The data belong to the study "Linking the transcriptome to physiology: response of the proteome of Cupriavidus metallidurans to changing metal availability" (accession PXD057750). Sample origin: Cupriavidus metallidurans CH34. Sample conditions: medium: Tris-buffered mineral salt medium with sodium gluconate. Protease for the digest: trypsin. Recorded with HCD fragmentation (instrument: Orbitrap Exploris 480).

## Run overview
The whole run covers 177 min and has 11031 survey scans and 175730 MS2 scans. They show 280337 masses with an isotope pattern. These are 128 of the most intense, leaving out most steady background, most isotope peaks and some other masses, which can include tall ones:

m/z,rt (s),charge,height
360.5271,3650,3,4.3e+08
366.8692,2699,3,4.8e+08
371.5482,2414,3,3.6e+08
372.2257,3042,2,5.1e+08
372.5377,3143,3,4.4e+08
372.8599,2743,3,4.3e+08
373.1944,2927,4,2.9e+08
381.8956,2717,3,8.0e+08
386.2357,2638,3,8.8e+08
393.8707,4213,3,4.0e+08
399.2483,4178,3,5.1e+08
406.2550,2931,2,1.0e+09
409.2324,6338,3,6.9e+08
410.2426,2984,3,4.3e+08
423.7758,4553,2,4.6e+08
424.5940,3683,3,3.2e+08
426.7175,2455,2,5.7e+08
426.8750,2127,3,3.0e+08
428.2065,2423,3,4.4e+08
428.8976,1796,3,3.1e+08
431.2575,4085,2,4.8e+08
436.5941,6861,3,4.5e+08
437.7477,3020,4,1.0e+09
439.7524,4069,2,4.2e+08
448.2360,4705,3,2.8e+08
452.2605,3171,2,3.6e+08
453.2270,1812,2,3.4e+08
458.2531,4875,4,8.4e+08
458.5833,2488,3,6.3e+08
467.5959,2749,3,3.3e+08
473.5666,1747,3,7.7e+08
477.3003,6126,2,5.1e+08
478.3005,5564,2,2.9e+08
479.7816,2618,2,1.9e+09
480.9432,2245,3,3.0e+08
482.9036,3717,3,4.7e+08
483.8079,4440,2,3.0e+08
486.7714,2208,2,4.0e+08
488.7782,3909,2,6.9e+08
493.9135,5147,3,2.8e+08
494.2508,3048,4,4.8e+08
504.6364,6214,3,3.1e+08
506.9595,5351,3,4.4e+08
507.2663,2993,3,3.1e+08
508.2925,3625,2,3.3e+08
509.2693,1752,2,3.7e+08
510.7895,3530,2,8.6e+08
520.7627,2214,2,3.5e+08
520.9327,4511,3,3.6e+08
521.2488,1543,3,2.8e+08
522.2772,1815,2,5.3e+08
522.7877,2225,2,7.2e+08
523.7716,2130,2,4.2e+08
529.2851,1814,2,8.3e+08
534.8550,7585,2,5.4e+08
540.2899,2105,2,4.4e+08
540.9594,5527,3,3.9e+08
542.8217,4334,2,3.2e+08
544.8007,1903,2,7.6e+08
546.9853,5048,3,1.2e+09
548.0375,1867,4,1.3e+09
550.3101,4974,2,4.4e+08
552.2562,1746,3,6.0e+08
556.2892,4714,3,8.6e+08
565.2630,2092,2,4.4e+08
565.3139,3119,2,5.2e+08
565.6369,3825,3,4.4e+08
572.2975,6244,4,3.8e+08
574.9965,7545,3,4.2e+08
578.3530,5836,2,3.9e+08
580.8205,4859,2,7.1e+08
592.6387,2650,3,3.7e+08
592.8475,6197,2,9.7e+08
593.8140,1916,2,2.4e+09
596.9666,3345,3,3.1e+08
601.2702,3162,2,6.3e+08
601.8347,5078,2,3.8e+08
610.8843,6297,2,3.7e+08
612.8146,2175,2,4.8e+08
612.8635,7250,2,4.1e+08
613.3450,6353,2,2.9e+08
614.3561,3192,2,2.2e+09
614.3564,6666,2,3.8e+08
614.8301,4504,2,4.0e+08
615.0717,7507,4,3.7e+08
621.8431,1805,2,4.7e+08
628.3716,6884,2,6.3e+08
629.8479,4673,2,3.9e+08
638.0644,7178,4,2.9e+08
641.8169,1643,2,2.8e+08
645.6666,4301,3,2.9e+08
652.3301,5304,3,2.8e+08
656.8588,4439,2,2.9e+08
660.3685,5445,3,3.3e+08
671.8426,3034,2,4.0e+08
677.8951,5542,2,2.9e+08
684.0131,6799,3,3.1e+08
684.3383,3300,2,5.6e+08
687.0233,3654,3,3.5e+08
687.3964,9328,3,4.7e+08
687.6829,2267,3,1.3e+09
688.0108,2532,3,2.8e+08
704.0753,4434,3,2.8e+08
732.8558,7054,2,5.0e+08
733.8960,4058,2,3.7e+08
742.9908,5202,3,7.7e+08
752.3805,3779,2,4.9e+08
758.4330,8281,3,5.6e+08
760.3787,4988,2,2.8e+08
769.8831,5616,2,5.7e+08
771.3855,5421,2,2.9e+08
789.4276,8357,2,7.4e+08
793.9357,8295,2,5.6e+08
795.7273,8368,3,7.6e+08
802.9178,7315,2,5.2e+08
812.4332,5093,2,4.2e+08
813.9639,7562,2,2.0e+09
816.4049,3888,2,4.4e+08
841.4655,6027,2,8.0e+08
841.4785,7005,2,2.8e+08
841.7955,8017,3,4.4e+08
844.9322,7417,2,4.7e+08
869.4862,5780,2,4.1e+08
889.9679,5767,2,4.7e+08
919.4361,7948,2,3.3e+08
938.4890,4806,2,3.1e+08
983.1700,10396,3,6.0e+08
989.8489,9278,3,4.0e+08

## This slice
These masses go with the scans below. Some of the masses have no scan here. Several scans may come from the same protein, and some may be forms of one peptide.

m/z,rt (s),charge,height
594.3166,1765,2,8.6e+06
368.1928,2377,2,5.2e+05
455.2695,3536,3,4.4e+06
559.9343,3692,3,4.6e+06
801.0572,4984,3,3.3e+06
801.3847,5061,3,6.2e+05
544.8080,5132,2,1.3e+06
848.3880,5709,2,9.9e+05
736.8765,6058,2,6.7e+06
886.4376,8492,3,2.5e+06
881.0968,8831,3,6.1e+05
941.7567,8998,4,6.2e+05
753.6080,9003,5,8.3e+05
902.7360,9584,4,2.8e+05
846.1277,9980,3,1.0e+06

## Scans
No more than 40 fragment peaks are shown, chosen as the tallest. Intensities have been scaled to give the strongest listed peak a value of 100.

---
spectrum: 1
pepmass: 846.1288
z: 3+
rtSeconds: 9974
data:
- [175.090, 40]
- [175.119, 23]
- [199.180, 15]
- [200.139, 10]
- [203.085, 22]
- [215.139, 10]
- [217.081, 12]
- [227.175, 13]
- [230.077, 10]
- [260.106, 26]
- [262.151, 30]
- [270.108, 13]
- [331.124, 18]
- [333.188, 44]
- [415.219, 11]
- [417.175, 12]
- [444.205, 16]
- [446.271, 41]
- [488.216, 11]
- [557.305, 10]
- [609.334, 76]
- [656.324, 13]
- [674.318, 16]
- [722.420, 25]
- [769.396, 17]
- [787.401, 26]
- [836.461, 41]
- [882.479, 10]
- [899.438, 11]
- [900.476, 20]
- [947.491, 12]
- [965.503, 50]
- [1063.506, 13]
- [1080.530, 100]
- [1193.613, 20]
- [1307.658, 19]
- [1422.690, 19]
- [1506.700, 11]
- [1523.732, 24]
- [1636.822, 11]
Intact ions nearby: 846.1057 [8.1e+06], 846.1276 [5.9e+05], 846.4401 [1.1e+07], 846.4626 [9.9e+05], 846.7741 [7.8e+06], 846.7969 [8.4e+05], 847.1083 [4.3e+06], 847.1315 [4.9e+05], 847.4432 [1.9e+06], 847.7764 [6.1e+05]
Peak annotations: 215.139: y4-NH3++; 899.438: b7
Assignment: LPIQTC[+57.0215]WPGDAAPLITWGLVVTK (prob. 60%); else anything else (prob. 40%)
Source protein: 3-octaprenyl-4-hydroxybenzoate carboxy-lyase (ubiD, Q1LJV5), if the peptide is right
Looks chimeric with: AMGLDSVLIITDNLDENLYLASR (3+), giving 175.119: y1; 203.085: b2; 260.106: b3; 262.151: y2; 333.188: y3; 446.271: y4; 488.216: b5; 609.334: y5; 674.318: b7; 722.420: y6; 787.401: b8; 836.461: y7; 965.503: y8; 1080.530: y9; 1193.613: y10; 1307.658: y11; 1422.690: y12; 1523.732: y13; 1636.822: y14

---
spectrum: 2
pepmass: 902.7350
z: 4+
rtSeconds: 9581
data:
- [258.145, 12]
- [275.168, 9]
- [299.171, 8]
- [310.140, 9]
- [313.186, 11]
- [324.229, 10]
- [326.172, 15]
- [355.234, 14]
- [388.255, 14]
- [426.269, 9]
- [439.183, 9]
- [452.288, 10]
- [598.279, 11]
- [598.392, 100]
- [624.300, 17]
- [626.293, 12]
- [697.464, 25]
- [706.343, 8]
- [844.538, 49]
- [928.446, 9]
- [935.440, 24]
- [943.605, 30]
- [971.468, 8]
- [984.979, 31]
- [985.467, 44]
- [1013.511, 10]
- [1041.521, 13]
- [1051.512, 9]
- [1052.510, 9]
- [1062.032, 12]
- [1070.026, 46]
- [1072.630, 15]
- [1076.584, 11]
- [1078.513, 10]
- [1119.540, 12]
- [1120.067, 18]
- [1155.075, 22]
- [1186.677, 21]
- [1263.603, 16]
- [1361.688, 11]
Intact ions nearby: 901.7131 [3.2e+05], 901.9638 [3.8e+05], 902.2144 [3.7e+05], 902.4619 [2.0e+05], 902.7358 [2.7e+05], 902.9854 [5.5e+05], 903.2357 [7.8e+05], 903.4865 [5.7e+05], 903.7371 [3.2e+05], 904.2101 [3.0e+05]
Peak annotations: 258.145: y2-NH3; 275.168: y2; 299.171: ALN internal; 310.140: PPD internal; 324.229: PLL internal; 326.172: b3; 355.234: LLQ internal; 388.255: y3; 439.183: PPDE internal; 452.288: PLLQ internal; 598.392: y5; 626.293: b5; 697.464: y6; 844.538: y7; 935.440: b17++; 943.605: y8; 984.979: b18++; 1041.521: b19++; 1070.026: b20++; 1072.630: y9; 1119.540: b21++; 1155.075: b22++; 1186.677: y10; 1263.603: b11
Assignment: DPIYHSTYTGKPPDEPAVLGVALNEVFVPLLQK (prob. 99%)
Source protein: 3-octaprenyl-4-hydroxybenzoate carboxy-lyase (ubiD, Q1LJV5)

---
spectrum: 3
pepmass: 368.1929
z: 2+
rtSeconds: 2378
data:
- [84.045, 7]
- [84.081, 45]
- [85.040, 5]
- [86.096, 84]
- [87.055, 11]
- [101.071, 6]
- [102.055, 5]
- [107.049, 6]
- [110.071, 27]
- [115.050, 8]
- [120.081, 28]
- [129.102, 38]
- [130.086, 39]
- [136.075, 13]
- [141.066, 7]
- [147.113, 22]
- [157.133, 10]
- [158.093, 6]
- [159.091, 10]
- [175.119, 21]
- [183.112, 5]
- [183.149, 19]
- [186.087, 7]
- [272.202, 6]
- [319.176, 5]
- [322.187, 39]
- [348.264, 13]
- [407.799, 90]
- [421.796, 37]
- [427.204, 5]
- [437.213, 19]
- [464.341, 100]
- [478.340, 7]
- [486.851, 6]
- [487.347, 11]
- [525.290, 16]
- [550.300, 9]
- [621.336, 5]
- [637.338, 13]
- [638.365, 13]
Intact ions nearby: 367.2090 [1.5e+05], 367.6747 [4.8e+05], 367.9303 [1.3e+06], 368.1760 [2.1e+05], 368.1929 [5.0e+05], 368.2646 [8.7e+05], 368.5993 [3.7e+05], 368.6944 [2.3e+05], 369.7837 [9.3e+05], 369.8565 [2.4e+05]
Peak annotations: 86.096: immonium L/I; 87.055: a2; 115.050: b2; 120.081: immonium F; 158.093: a3; 175.119: y1; 186.087: b3; 322.187: y2; 437.213: y3; 550.300: y4; 621.336: y5
Assignment: GGALDFR (prob. 99%)
Source protein: 3-octaprenyl-4-hydroxybenzoate carboxy-lyase (ubiD, Q1LJV5)

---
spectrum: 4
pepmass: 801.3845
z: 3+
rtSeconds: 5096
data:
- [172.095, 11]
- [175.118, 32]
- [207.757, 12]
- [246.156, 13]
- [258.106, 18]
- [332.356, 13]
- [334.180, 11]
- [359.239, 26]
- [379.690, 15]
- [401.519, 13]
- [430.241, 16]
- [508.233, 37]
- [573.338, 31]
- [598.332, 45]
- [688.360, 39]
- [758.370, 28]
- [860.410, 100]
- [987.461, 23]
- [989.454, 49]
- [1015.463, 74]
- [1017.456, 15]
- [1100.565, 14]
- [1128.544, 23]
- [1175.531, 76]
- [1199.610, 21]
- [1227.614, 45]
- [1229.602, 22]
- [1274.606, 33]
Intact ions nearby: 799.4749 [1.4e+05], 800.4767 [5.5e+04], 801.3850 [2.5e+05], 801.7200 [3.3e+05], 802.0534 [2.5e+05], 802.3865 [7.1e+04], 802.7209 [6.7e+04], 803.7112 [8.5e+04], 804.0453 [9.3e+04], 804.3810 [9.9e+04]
Peak annotations: 175.118: y1; 246.156: y2; 258.106: QE internal; 359.239: y3; 379.690: b7++; 430.241: b4; 508.233: b9++; 573.338: y5; 598.332: b6; 688.360: y6; 758.370: b7; 860.410: y8; 987.461: a9; 989.454: y9; 1015.463: b9; 1128.544: b10; 1175.531: y10; 1227.614: b11; 1274.606: y11
Assignment: RVSSPAC[+57.0215]QEIVWEGN[+0.9840]DVDLAR (prob. 98%)
Source protein: 3-octaprenyl-4-hydroxybenzoate carboxy-lyase (ubiD, Q1LJV5)

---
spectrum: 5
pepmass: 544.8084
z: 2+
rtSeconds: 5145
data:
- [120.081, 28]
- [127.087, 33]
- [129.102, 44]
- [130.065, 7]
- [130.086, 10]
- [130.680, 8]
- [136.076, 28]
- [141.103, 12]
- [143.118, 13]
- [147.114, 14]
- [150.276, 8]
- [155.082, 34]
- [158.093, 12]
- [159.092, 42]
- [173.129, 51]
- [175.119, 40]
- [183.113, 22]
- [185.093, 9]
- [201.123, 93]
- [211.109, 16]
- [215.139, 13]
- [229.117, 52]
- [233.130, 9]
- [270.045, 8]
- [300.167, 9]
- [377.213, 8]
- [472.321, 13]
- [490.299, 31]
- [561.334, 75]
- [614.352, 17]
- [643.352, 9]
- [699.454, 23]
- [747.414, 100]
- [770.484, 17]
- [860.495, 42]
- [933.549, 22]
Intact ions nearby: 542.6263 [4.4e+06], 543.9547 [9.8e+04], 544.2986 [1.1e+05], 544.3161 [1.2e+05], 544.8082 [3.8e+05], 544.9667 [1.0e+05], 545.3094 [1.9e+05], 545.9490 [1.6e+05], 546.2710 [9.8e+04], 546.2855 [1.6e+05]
Peak annotations: 158.093: y1-NH3; 159.092: immonium W; 175.119: y1; 201.123: a2; 211.109: b2-H2O; 215.139: IT internal; 229.117: b2; 377.213: y3; 490.299: y4; 561.334: y5; 747.414: y6; 860.495: y7
Assignment: EVIWAITTR (prob. 99%)
Source protein: 3-octaprenyl-4-hydroxybenzoate carboxy-lyase (ubiD, Q1LJV5)

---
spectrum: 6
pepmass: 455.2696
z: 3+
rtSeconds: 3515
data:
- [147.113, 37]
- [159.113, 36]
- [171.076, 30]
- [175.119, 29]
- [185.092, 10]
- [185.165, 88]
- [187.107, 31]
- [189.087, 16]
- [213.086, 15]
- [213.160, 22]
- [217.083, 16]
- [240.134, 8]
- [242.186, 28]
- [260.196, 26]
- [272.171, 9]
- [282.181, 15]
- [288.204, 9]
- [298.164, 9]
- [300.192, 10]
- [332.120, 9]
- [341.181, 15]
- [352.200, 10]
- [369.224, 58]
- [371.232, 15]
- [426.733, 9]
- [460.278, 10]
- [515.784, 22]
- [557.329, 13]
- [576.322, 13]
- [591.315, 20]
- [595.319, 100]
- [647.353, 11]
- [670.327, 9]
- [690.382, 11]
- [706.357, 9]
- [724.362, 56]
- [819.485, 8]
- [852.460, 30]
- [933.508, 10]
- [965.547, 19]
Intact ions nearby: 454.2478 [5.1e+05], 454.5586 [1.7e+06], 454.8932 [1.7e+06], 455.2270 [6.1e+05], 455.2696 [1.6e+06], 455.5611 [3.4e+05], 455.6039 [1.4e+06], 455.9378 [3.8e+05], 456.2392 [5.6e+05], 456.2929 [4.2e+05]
Peak annotations: 159.113: SV-CO internal; 175.119: y1; 185.165: a2; 187.107: SV internal; 213.160: b2; 242.186: LK internal; 272.171: y2; 282.181: b3-H2O; 298.164: y5++; 300.192: b3; 352.200: y3-NH3; 369.224: y3; 426.733: y7++; 576.322: y10++; 595.319: y5; 706.357: y6-H2O; 724.362: y6; 852.460: y7; 965.547: y8
Assignment: VLSVLKEPEPPR (prob. 99%)
Source protein: 3-octaprenyl-4-hydroxybenzoate carboxy-lyase (ubiD, Q1LJV5)
Looks chimeric with: TDDPDKVMAELK (3+), giving 147.113: y1; 217.083: b2; 260.196: y2; 460.278: y4; 591.315: y5; 690.382: y6; 933.508: y8

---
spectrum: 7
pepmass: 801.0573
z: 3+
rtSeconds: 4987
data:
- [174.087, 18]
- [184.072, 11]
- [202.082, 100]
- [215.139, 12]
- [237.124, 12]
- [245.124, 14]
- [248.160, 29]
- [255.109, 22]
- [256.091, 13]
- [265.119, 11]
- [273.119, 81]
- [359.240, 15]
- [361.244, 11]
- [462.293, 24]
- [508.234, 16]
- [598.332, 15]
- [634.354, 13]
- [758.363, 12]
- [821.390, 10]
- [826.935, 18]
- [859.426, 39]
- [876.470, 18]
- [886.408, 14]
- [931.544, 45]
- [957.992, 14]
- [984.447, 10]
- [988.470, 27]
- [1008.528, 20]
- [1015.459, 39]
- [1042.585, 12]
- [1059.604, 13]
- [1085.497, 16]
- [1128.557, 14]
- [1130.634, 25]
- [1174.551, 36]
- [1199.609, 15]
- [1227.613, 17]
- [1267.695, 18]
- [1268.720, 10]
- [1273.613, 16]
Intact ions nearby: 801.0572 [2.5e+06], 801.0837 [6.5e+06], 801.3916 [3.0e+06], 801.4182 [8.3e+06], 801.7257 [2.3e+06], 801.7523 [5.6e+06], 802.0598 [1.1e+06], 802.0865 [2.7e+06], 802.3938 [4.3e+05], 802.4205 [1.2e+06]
Relative to scan 4, the neutral mass is about 0.98 Da lighter. The peaks in common include scan 4's b6, b7, b9, b9++, b10, b11 and y3. Shifted by that mass: scan 4's y8 to 859.426, y9 to 988.470, y10 to 1174.551, y11 to 1273.613.
Peak annotations: 359.240: y3; 508.234: b9++; 598.332: b6; 758.363: b7; 859.426: y8; 886.408: b8; 988.470: y9; 1015.459: b9; 1128.557: b10; 1174.551: y10; 1227.613: b11; 1273.613: y11
Assignment: RVSSPAC[+57.0215]QEIVWEGNDVDLAR (prob. 90%)
Source protein: 3-octaprenyl-4-hydroxybenzoate carboxy-lyase (ubiD, Q1LJV5)
Looks chimeric with: NSALTYVADAQHAQPTATVTLTK (3+), giving 202.082: b2; 248.160: y2; 273.119: b3; 361.244: y3; 462.293: y4; 931.544: y9; 1059.604: y10; 1130.634: y11; 1267.695: y12

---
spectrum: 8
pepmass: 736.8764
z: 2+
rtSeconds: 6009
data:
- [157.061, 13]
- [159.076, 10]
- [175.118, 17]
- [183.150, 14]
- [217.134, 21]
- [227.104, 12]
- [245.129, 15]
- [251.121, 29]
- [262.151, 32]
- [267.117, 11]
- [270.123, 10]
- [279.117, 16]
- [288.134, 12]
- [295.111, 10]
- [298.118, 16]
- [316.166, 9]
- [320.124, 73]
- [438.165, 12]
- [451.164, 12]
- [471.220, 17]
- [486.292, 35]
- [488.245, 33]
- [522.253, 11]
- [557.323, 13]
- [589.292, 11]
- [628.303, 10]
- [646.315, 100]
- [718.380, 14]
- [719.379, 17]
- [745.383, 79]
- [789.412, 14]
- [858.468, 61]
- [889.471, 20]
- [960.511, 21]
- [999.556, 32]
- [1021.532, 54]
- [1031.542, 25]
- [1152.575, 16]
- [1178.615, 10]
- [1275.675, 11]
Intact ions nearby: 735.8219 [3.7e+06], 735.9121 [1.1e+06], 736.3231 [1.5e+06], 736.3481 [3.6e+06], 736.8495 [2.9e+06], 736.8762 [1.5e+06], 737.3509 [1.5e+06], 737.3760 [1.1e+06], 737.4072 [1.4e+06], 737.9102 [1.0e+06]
Peak annotations: 288.134: a2; 298.118: b2-H2O; 486.292: y4; 557.323: y5; 789.412: y7; 999.556: y9
Assignment: EWGTPITMAPEIK (prob. 90%)
Source protein: 3-octaprenyl-4-hydroxybenzoate carboxy-lyase (ubiD, Q1LJV5)
Looks chimeric with: DGFMYLVGTPESR (2+), giving 175.118: y1; 262.151: y2; 320.124: b3; 451.164: b4; 488.245: y4; 589.292: y5; 646.315: y6; 745.383: y7; 858.468: y8; 1021.532: y9; 1152.575: y10

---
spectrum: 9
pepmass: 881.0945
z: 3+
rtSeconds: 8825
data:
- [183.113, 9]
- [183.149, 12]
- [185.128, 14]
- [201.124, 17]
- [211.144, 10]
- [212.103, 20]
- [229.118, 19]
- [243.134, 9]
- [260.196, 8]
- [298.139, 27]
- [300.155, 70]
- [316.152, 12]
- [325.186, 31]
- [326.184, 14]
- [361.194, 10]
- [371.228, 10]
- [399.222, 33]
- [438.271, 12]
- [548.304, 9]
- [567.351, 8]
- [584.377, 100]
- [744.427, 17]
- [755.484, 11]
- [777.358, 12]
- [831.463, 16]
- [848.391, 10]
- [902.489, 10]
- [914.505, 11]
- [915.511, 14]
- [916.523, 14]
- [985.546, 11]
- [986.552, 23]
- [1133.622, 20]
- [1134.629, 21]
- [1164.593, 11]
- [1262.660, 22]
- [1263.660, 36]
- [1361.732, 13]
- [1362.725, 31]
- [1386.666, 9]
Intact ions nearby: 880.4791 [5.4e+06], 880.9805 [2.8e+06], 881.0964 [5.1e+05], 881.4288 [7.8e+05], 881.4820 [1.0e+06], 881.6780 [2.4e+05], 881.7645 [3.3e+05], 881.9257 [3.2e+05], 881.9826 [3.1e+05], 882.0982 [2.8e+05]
Peak annotations: 298.139: b3-H2O; 316.152: b3; 548.304: y6; 744.427: y8; 831.463: y9; 902.489: y10; 1164.593: y12
Assignment: DTVMVDNTPIDYLDFASPVSGLGSK (prob. 90%)
Source protein: 3-octaprenyl-4-hydroxybenzoate carboxy-lyase (ubiD, Q1LJV5)

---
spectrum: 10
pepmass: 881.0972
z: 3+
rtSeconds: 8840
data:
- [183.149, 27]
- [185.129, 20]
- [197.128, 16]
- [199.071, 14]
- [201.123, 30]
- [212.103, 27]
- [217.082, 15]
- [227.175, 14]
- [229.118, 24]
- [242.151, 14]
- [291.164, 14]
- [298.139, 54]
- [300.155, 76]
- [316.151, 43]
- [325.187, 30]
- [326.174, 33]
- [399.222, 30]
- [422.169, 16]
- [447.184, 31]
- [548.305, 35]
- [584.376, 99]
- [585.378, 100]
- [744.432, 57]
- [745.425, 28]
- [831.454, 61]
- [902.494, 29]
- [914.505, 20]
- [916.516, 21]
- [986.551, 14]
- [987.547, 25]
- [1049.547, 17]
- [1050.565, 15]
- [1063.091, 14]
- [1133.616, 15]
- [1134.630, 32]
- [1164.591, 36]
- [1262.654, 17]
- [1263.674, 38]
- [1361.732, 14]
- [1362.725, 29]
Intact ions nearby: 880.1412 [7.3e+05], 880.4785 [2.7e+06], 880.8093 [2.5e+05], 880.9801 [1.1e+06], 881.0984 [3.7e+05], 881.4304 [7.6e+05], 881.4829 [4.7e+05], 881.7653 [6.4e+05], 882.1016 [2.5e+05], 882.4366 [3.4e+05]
Same precursor as scan 9 and at about the same time. The peaks in common include that scan's b3, y6, y8, y9, y10 and y12.
Peak annotations: 199.071: b2-H2O; 217.082: b2; 291.164: y3; 298.139: b3-H2O; 316.151: b3; 447.184: b4; 548.305: y6; 744.432: y8; 831.454: y9; 902.494: y10; 1049.547: y11; 1164.591: y12
Assignment: DTVMVDNTPIDYLDFASPVSGLGSK (prob. 90%)
Source protein: 3-octaprenyl-4-hydroxybenzoate carboxy-lyase (ubiD, Q1LJV5)

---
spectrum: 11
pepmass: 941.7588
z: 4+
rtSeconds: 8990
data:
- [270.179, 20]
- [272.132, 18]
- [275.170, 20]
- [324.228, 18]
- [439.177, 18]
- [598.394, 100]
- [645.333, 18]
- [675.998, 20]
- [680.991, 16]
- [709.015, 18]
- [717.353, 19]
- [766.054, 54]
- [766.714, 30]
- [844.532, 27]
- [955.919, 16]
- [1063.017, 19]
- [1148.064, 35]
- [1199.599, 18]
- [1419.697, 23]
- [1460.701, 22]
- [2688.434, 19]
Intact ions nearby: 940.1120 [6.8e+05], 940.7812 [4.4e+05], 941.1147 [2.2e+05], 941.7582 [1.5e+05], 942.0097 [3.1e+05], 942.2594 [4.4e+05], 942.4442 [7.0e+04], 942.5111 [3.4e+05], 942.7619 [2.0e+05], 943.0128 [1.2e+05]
Compared with scan 2, the neutral mass is about 156.10 Da heavier. Shared peaks include that scan's y2, y5 and y7. Moved by the same mass, divided by the ion's charge: that scan's b11 to 1419.697 (b12 here), b18++ to 1063.017 (b19++ here), b20++ to 1148.064 (b21++ here).
Peak annotations: 270.179: VLG internal; 272.132: b2; 275.170: y2; 324.228: PLL internal; 598.394: y5; 645.333: b5; 675.998: b18+++; 709.015: b19+++; 844.532: y7; 1063.017: b19++; 1148.064: b21++; 1419.697: b12
Assignment: RDPIYHSTYTGKPPDEPAVLGVALNEVFVPLLQK (prob. 90%)
Source protein: 3-octaprenyl-4-hydroxybenzoate carboxy-lyase (ubiD, Q1LJV5)

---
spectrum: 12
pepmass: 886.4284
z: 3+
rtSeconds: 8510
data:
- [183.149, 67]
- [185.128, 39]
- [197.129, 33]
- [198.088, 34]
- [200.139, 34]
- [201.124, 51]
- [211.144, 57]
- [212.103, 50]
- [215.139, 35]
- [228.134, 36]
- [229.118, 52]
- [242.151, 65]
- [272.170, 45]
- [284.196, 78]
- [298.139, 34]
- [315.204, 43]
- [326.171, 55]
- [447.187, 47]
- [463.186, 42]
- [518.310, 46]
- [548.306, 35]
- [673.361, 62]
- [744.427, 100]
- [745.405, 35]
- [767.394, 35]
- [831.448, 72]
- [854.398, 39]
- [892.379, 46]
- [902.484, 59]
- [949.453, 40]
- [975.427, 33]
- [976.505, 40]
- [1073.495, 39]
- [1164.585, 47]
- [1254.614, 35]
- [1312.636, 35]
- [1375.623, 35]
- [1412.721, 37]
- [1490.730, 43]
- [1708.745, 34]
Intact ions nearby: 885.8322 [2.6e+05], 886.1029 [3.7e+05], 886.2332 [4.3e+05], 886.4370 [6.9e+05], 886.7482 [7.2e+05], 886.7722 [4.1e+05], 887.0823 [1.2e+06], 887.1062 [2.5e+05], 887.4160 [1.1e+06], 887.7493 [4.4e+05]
Relative to scan 10, this peptide measures about 15.99 Da heavier. Shared peaks include scan 10's y6, y8, y9, y10 and y12. Shifted by that mass: that scan's b4 to 463.186.
Peak annotations: 228.134: GLG internal; 298.139: b3-H2O; 326.171: PID internal; 463.186: b4; 548.306: y6; 744.427: y8; 831.448: y9; 892.379: b8; 902.484: y10; 1164.585: y12
Assignment: DTVM[+15.9949]VDNTPIDYLDFASPVSGLGSK (prob. 90%)
Source protein: 3-octaprenyl-4-hydroxybenzoate carboxy-lyase (ubiD, Q1LJV5)

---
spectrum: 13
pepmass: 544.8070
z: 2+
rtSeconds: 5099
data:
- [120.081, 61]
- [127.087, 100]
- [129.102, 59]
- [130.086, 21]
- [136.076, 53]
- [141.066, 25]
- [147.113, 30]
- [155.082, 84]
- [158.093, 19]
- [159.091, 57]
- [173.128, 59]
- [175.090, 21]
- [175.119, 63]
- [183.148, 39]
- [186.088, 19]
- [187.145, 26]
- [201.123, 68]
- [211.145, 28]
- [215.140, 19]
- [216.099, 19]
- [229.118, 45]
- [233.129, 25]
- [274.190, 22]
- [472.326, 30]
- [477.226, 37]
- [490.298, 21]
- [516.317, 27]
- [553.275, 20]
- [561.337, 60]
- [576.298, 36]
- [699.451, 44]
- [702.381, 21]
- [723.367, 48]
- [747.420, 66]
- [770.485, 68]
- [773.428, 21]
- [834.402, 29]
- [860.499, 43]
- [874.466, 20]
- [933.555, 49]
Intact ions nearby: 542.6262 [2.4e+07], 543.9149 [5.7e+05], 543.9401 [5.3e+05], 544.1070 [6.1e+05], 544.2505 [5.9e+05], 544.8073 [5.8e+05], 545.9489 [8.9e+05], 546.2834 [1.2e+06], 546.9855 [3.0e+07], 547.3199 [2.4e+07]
Same precursor as scan 5. The peaks in common include that scan's b2, y1, y4, y5, y6 and y7.
Peak annotations: 158.093: y1-NH3; 159.091: immonium W; 175.119: y1; 201.123: a2; 229.118: b2; 490.298: y4; 561.337: y5; 747.420: y6; 860.499: y7
Assignment: EVIWAITTR (prob. 99%)
Source protein: 3-octaprenyl-4-hydroxybenzoate carboxy-lyase (ubiD, Q1LJV5)

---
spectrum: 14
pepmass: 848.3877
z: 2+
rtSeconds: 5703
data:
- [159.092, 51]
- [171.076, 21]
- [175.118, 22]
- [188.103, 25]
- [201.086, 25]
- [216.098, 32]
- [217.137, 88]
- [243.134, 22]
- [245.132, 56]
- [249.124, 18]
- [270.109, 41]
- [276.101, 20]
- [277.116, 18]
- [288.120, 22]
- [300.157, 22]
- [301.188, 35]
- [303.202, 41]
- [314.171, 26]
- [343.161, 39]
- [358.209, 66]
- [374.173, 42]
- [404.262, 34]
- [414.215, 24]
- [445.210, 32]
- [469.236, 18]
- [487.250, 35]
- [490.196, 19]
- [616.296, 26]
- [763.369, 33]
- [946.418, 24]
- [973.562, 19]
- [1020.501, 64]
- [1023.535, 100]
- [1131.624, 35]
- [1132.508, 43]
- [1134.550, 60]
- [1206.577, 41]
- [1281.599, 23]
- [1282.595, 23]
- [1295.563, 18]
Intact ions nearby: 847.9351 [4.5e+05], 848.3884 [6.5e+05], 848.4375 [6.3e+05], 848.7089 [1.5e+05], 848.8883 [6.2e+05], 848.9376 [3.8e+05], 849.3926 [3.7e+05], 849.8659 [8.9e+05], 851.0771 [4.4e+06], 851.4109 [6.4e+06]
Peak annotations: 159.092: immonium W; 301.188: y3; 343.161: b3; 358.209: y4; 469.236: y5-H2O; 487.250: y5; 490.196: b4; 616.296: y6; 763.369: y7; 1020.501: y10; 1206.577: y11
Assignment: VDQM[+15.9949]WGSLFEEGPGK (prob. 99%)
Source protein: 3-octaprenyl-4-hydroxybenzoate carboxy-lyase (ubiD, Q1LJV5)

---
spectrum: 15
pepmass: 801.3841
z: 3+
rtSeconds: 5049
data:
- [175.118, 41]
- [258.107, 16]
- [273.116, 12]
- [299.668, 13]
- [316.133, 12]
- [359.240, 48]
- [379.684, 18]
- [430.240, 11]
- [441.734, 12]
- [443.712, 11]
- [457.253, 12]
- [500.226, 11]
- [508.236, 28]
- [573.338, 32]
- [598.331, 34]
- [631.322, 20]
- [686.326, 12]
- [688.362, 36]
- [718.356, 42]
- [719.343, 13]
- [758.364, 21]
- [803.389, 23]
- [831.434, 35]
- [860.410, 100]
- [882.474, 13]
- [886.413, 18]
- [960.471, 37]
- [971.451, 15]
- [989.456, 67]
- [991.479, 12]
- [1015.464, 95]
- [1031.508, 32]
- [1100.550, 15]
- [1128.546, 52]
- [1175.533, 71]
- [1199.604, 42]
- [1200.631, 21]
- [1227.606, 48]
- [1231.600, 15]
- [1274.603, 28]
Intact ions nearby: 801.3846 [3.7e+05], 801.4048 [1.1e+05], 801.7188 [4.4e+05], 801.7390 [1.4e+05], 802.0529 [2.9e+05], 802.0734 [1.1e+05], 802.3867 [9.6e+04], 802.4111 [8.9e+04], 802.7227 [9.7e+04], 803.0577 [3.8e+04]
Same precursor as scan 4. Shared peaks include that scan's y1, y3, y5, y6, y8, y9, y10 and y11.
Peak annotations: 175.118: y1; 258.107: QE internal; 299.668: b6++; 359.240: y3; 379.684: b7++; 430.240: b4; 443.712: b8++; 508.236: b9++; 573.338: y5; 598.331: b6; 688.362: y6; 758.364: b7; 803.389: y7; 860.410: y8; 886.413: b8; 971.451: y9-H2O; 989.456: y9; 1015.464: b9; 1100.550: a10; 1128.546: b10; 1175.533: y10; 1227.606: b11; 1274.603: y11
Assignment: RVSSPAC[+57.0215]QEIVWEGN[+0.9840]DVDLAR (prob. 99%)
Source protein: 3-octaprenyl-4-hydroxybenzoate carboxy-lyase (ubiD, Q1LJV5)

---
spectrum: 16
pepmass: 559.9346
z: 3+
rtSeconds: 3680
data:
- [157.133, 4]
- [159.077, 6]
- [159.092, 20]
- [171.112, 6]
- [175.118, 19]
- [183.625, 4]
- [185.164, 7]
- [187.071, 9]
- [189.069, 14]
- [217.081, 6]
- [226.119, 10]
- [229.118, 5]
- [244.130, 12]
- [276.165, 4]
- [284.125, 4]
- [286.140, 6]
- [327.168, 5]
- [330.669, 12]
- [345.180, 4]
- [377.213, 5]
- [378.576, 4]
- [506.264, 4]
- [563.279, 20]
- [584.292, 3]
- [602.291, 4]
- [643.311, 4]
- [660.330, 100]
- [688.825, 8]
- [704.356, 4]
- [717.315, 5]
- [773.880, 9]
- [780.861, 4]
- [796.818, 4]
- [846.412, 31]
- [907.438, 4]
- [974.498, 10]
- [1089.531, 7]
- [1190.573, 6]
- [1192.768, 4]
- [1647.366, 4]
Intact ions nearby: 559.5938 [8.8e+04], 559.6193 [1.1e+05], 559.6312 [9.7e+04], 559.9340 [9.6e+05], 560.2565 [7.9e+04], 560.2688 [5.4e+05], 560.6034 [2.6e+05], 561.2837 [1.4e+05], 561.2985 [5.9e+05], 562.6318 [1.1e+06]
Peak annotations: 159.077: DA-CO internal; 159.092: immonium W; 171.112: GI internal; 175.118: y1; 187.071: DA internal; 189.069: b2; 217.081: TD internal; 229.118: ID internal; 244.130: DK internal; 276.165: y2; 284.125: PGE internal; 286.140: GID internal; 330.669: y6++; 377.213: y3; 563.279: y5; 643.311: y6-NH3; 660.330: y6; 688.825: y12++; 773.880: y14++; 846.412: y7; 974.498: y8; 1089.531: y9; 1190.573: y10
Assignment: MGIDATDKWPGETTR (prob. 99%)
Source protein: 3-octaprenyl-4-hydroxybenzoate carboxy-lyase (ubiD, Q1LJV5)

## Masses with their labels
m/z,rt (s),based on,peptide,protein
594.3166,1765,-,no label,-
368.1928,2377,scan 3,GGALDFR,ubiD
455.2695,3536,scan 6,VLSVLKEPEPPR,ubiD
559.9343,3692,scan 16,MGIDATDKWPGETTR,ubiD
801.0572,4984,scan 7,RVSSPAC[+57.0215]QEIVWEGNDVDLAR,ubiD
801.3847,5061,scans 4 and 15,RVSSPAC[+57.0215]QEIVWEGN[+0.9840]DVDLAR,ubiD
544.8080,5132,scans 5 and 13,EVIWAITTR,ubiD
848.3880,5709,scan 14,VDQM[+15.9949]WGSLFEEGPGK,ubiD
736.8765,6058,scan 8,EWGTPITMAPEIK,ubiD
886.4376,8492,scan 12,DTVM[+15.9949]VDNTPIDYLDFASPVSGLGSK,ubiD
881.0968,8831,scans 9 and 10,DTVMVDNTPIDYLDFASPVSGLGSK,ubiD
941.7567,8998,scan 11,RDPIYHSTYTGKPPDEPAVLGVALNEVFVPLLQK,ubiD
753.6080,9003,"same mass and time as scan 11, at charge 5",RDPIYHSTYTGKPPDEPAVLGVALNEVFVPLLQK,ubiD
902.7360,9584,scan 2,DPIYHSTYTGKPPDEPAVLGVALNEVFVPLLQK,ubiD
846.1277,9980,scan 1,LPIQTC[+57.0215]WPGDAAPLITWGLVVTK (uncertain),"ubiD, if the peptide is right"

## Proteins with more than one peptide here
- Scans 2, 3, 4, 5, 6, 7, 8, 9, 10, 11, 12, 13, 14, 15 and 16: 10 peptides of 3-octaprenyl-4-hydroxybenzoate carboxy-lyase (ubiD, Q1LJV5). These scans cover residues 93-104, 126-146, 200-206, 325-358, 424-432, 438-490 and 493-507 of its 507 residues. Scan 1 may belong here too.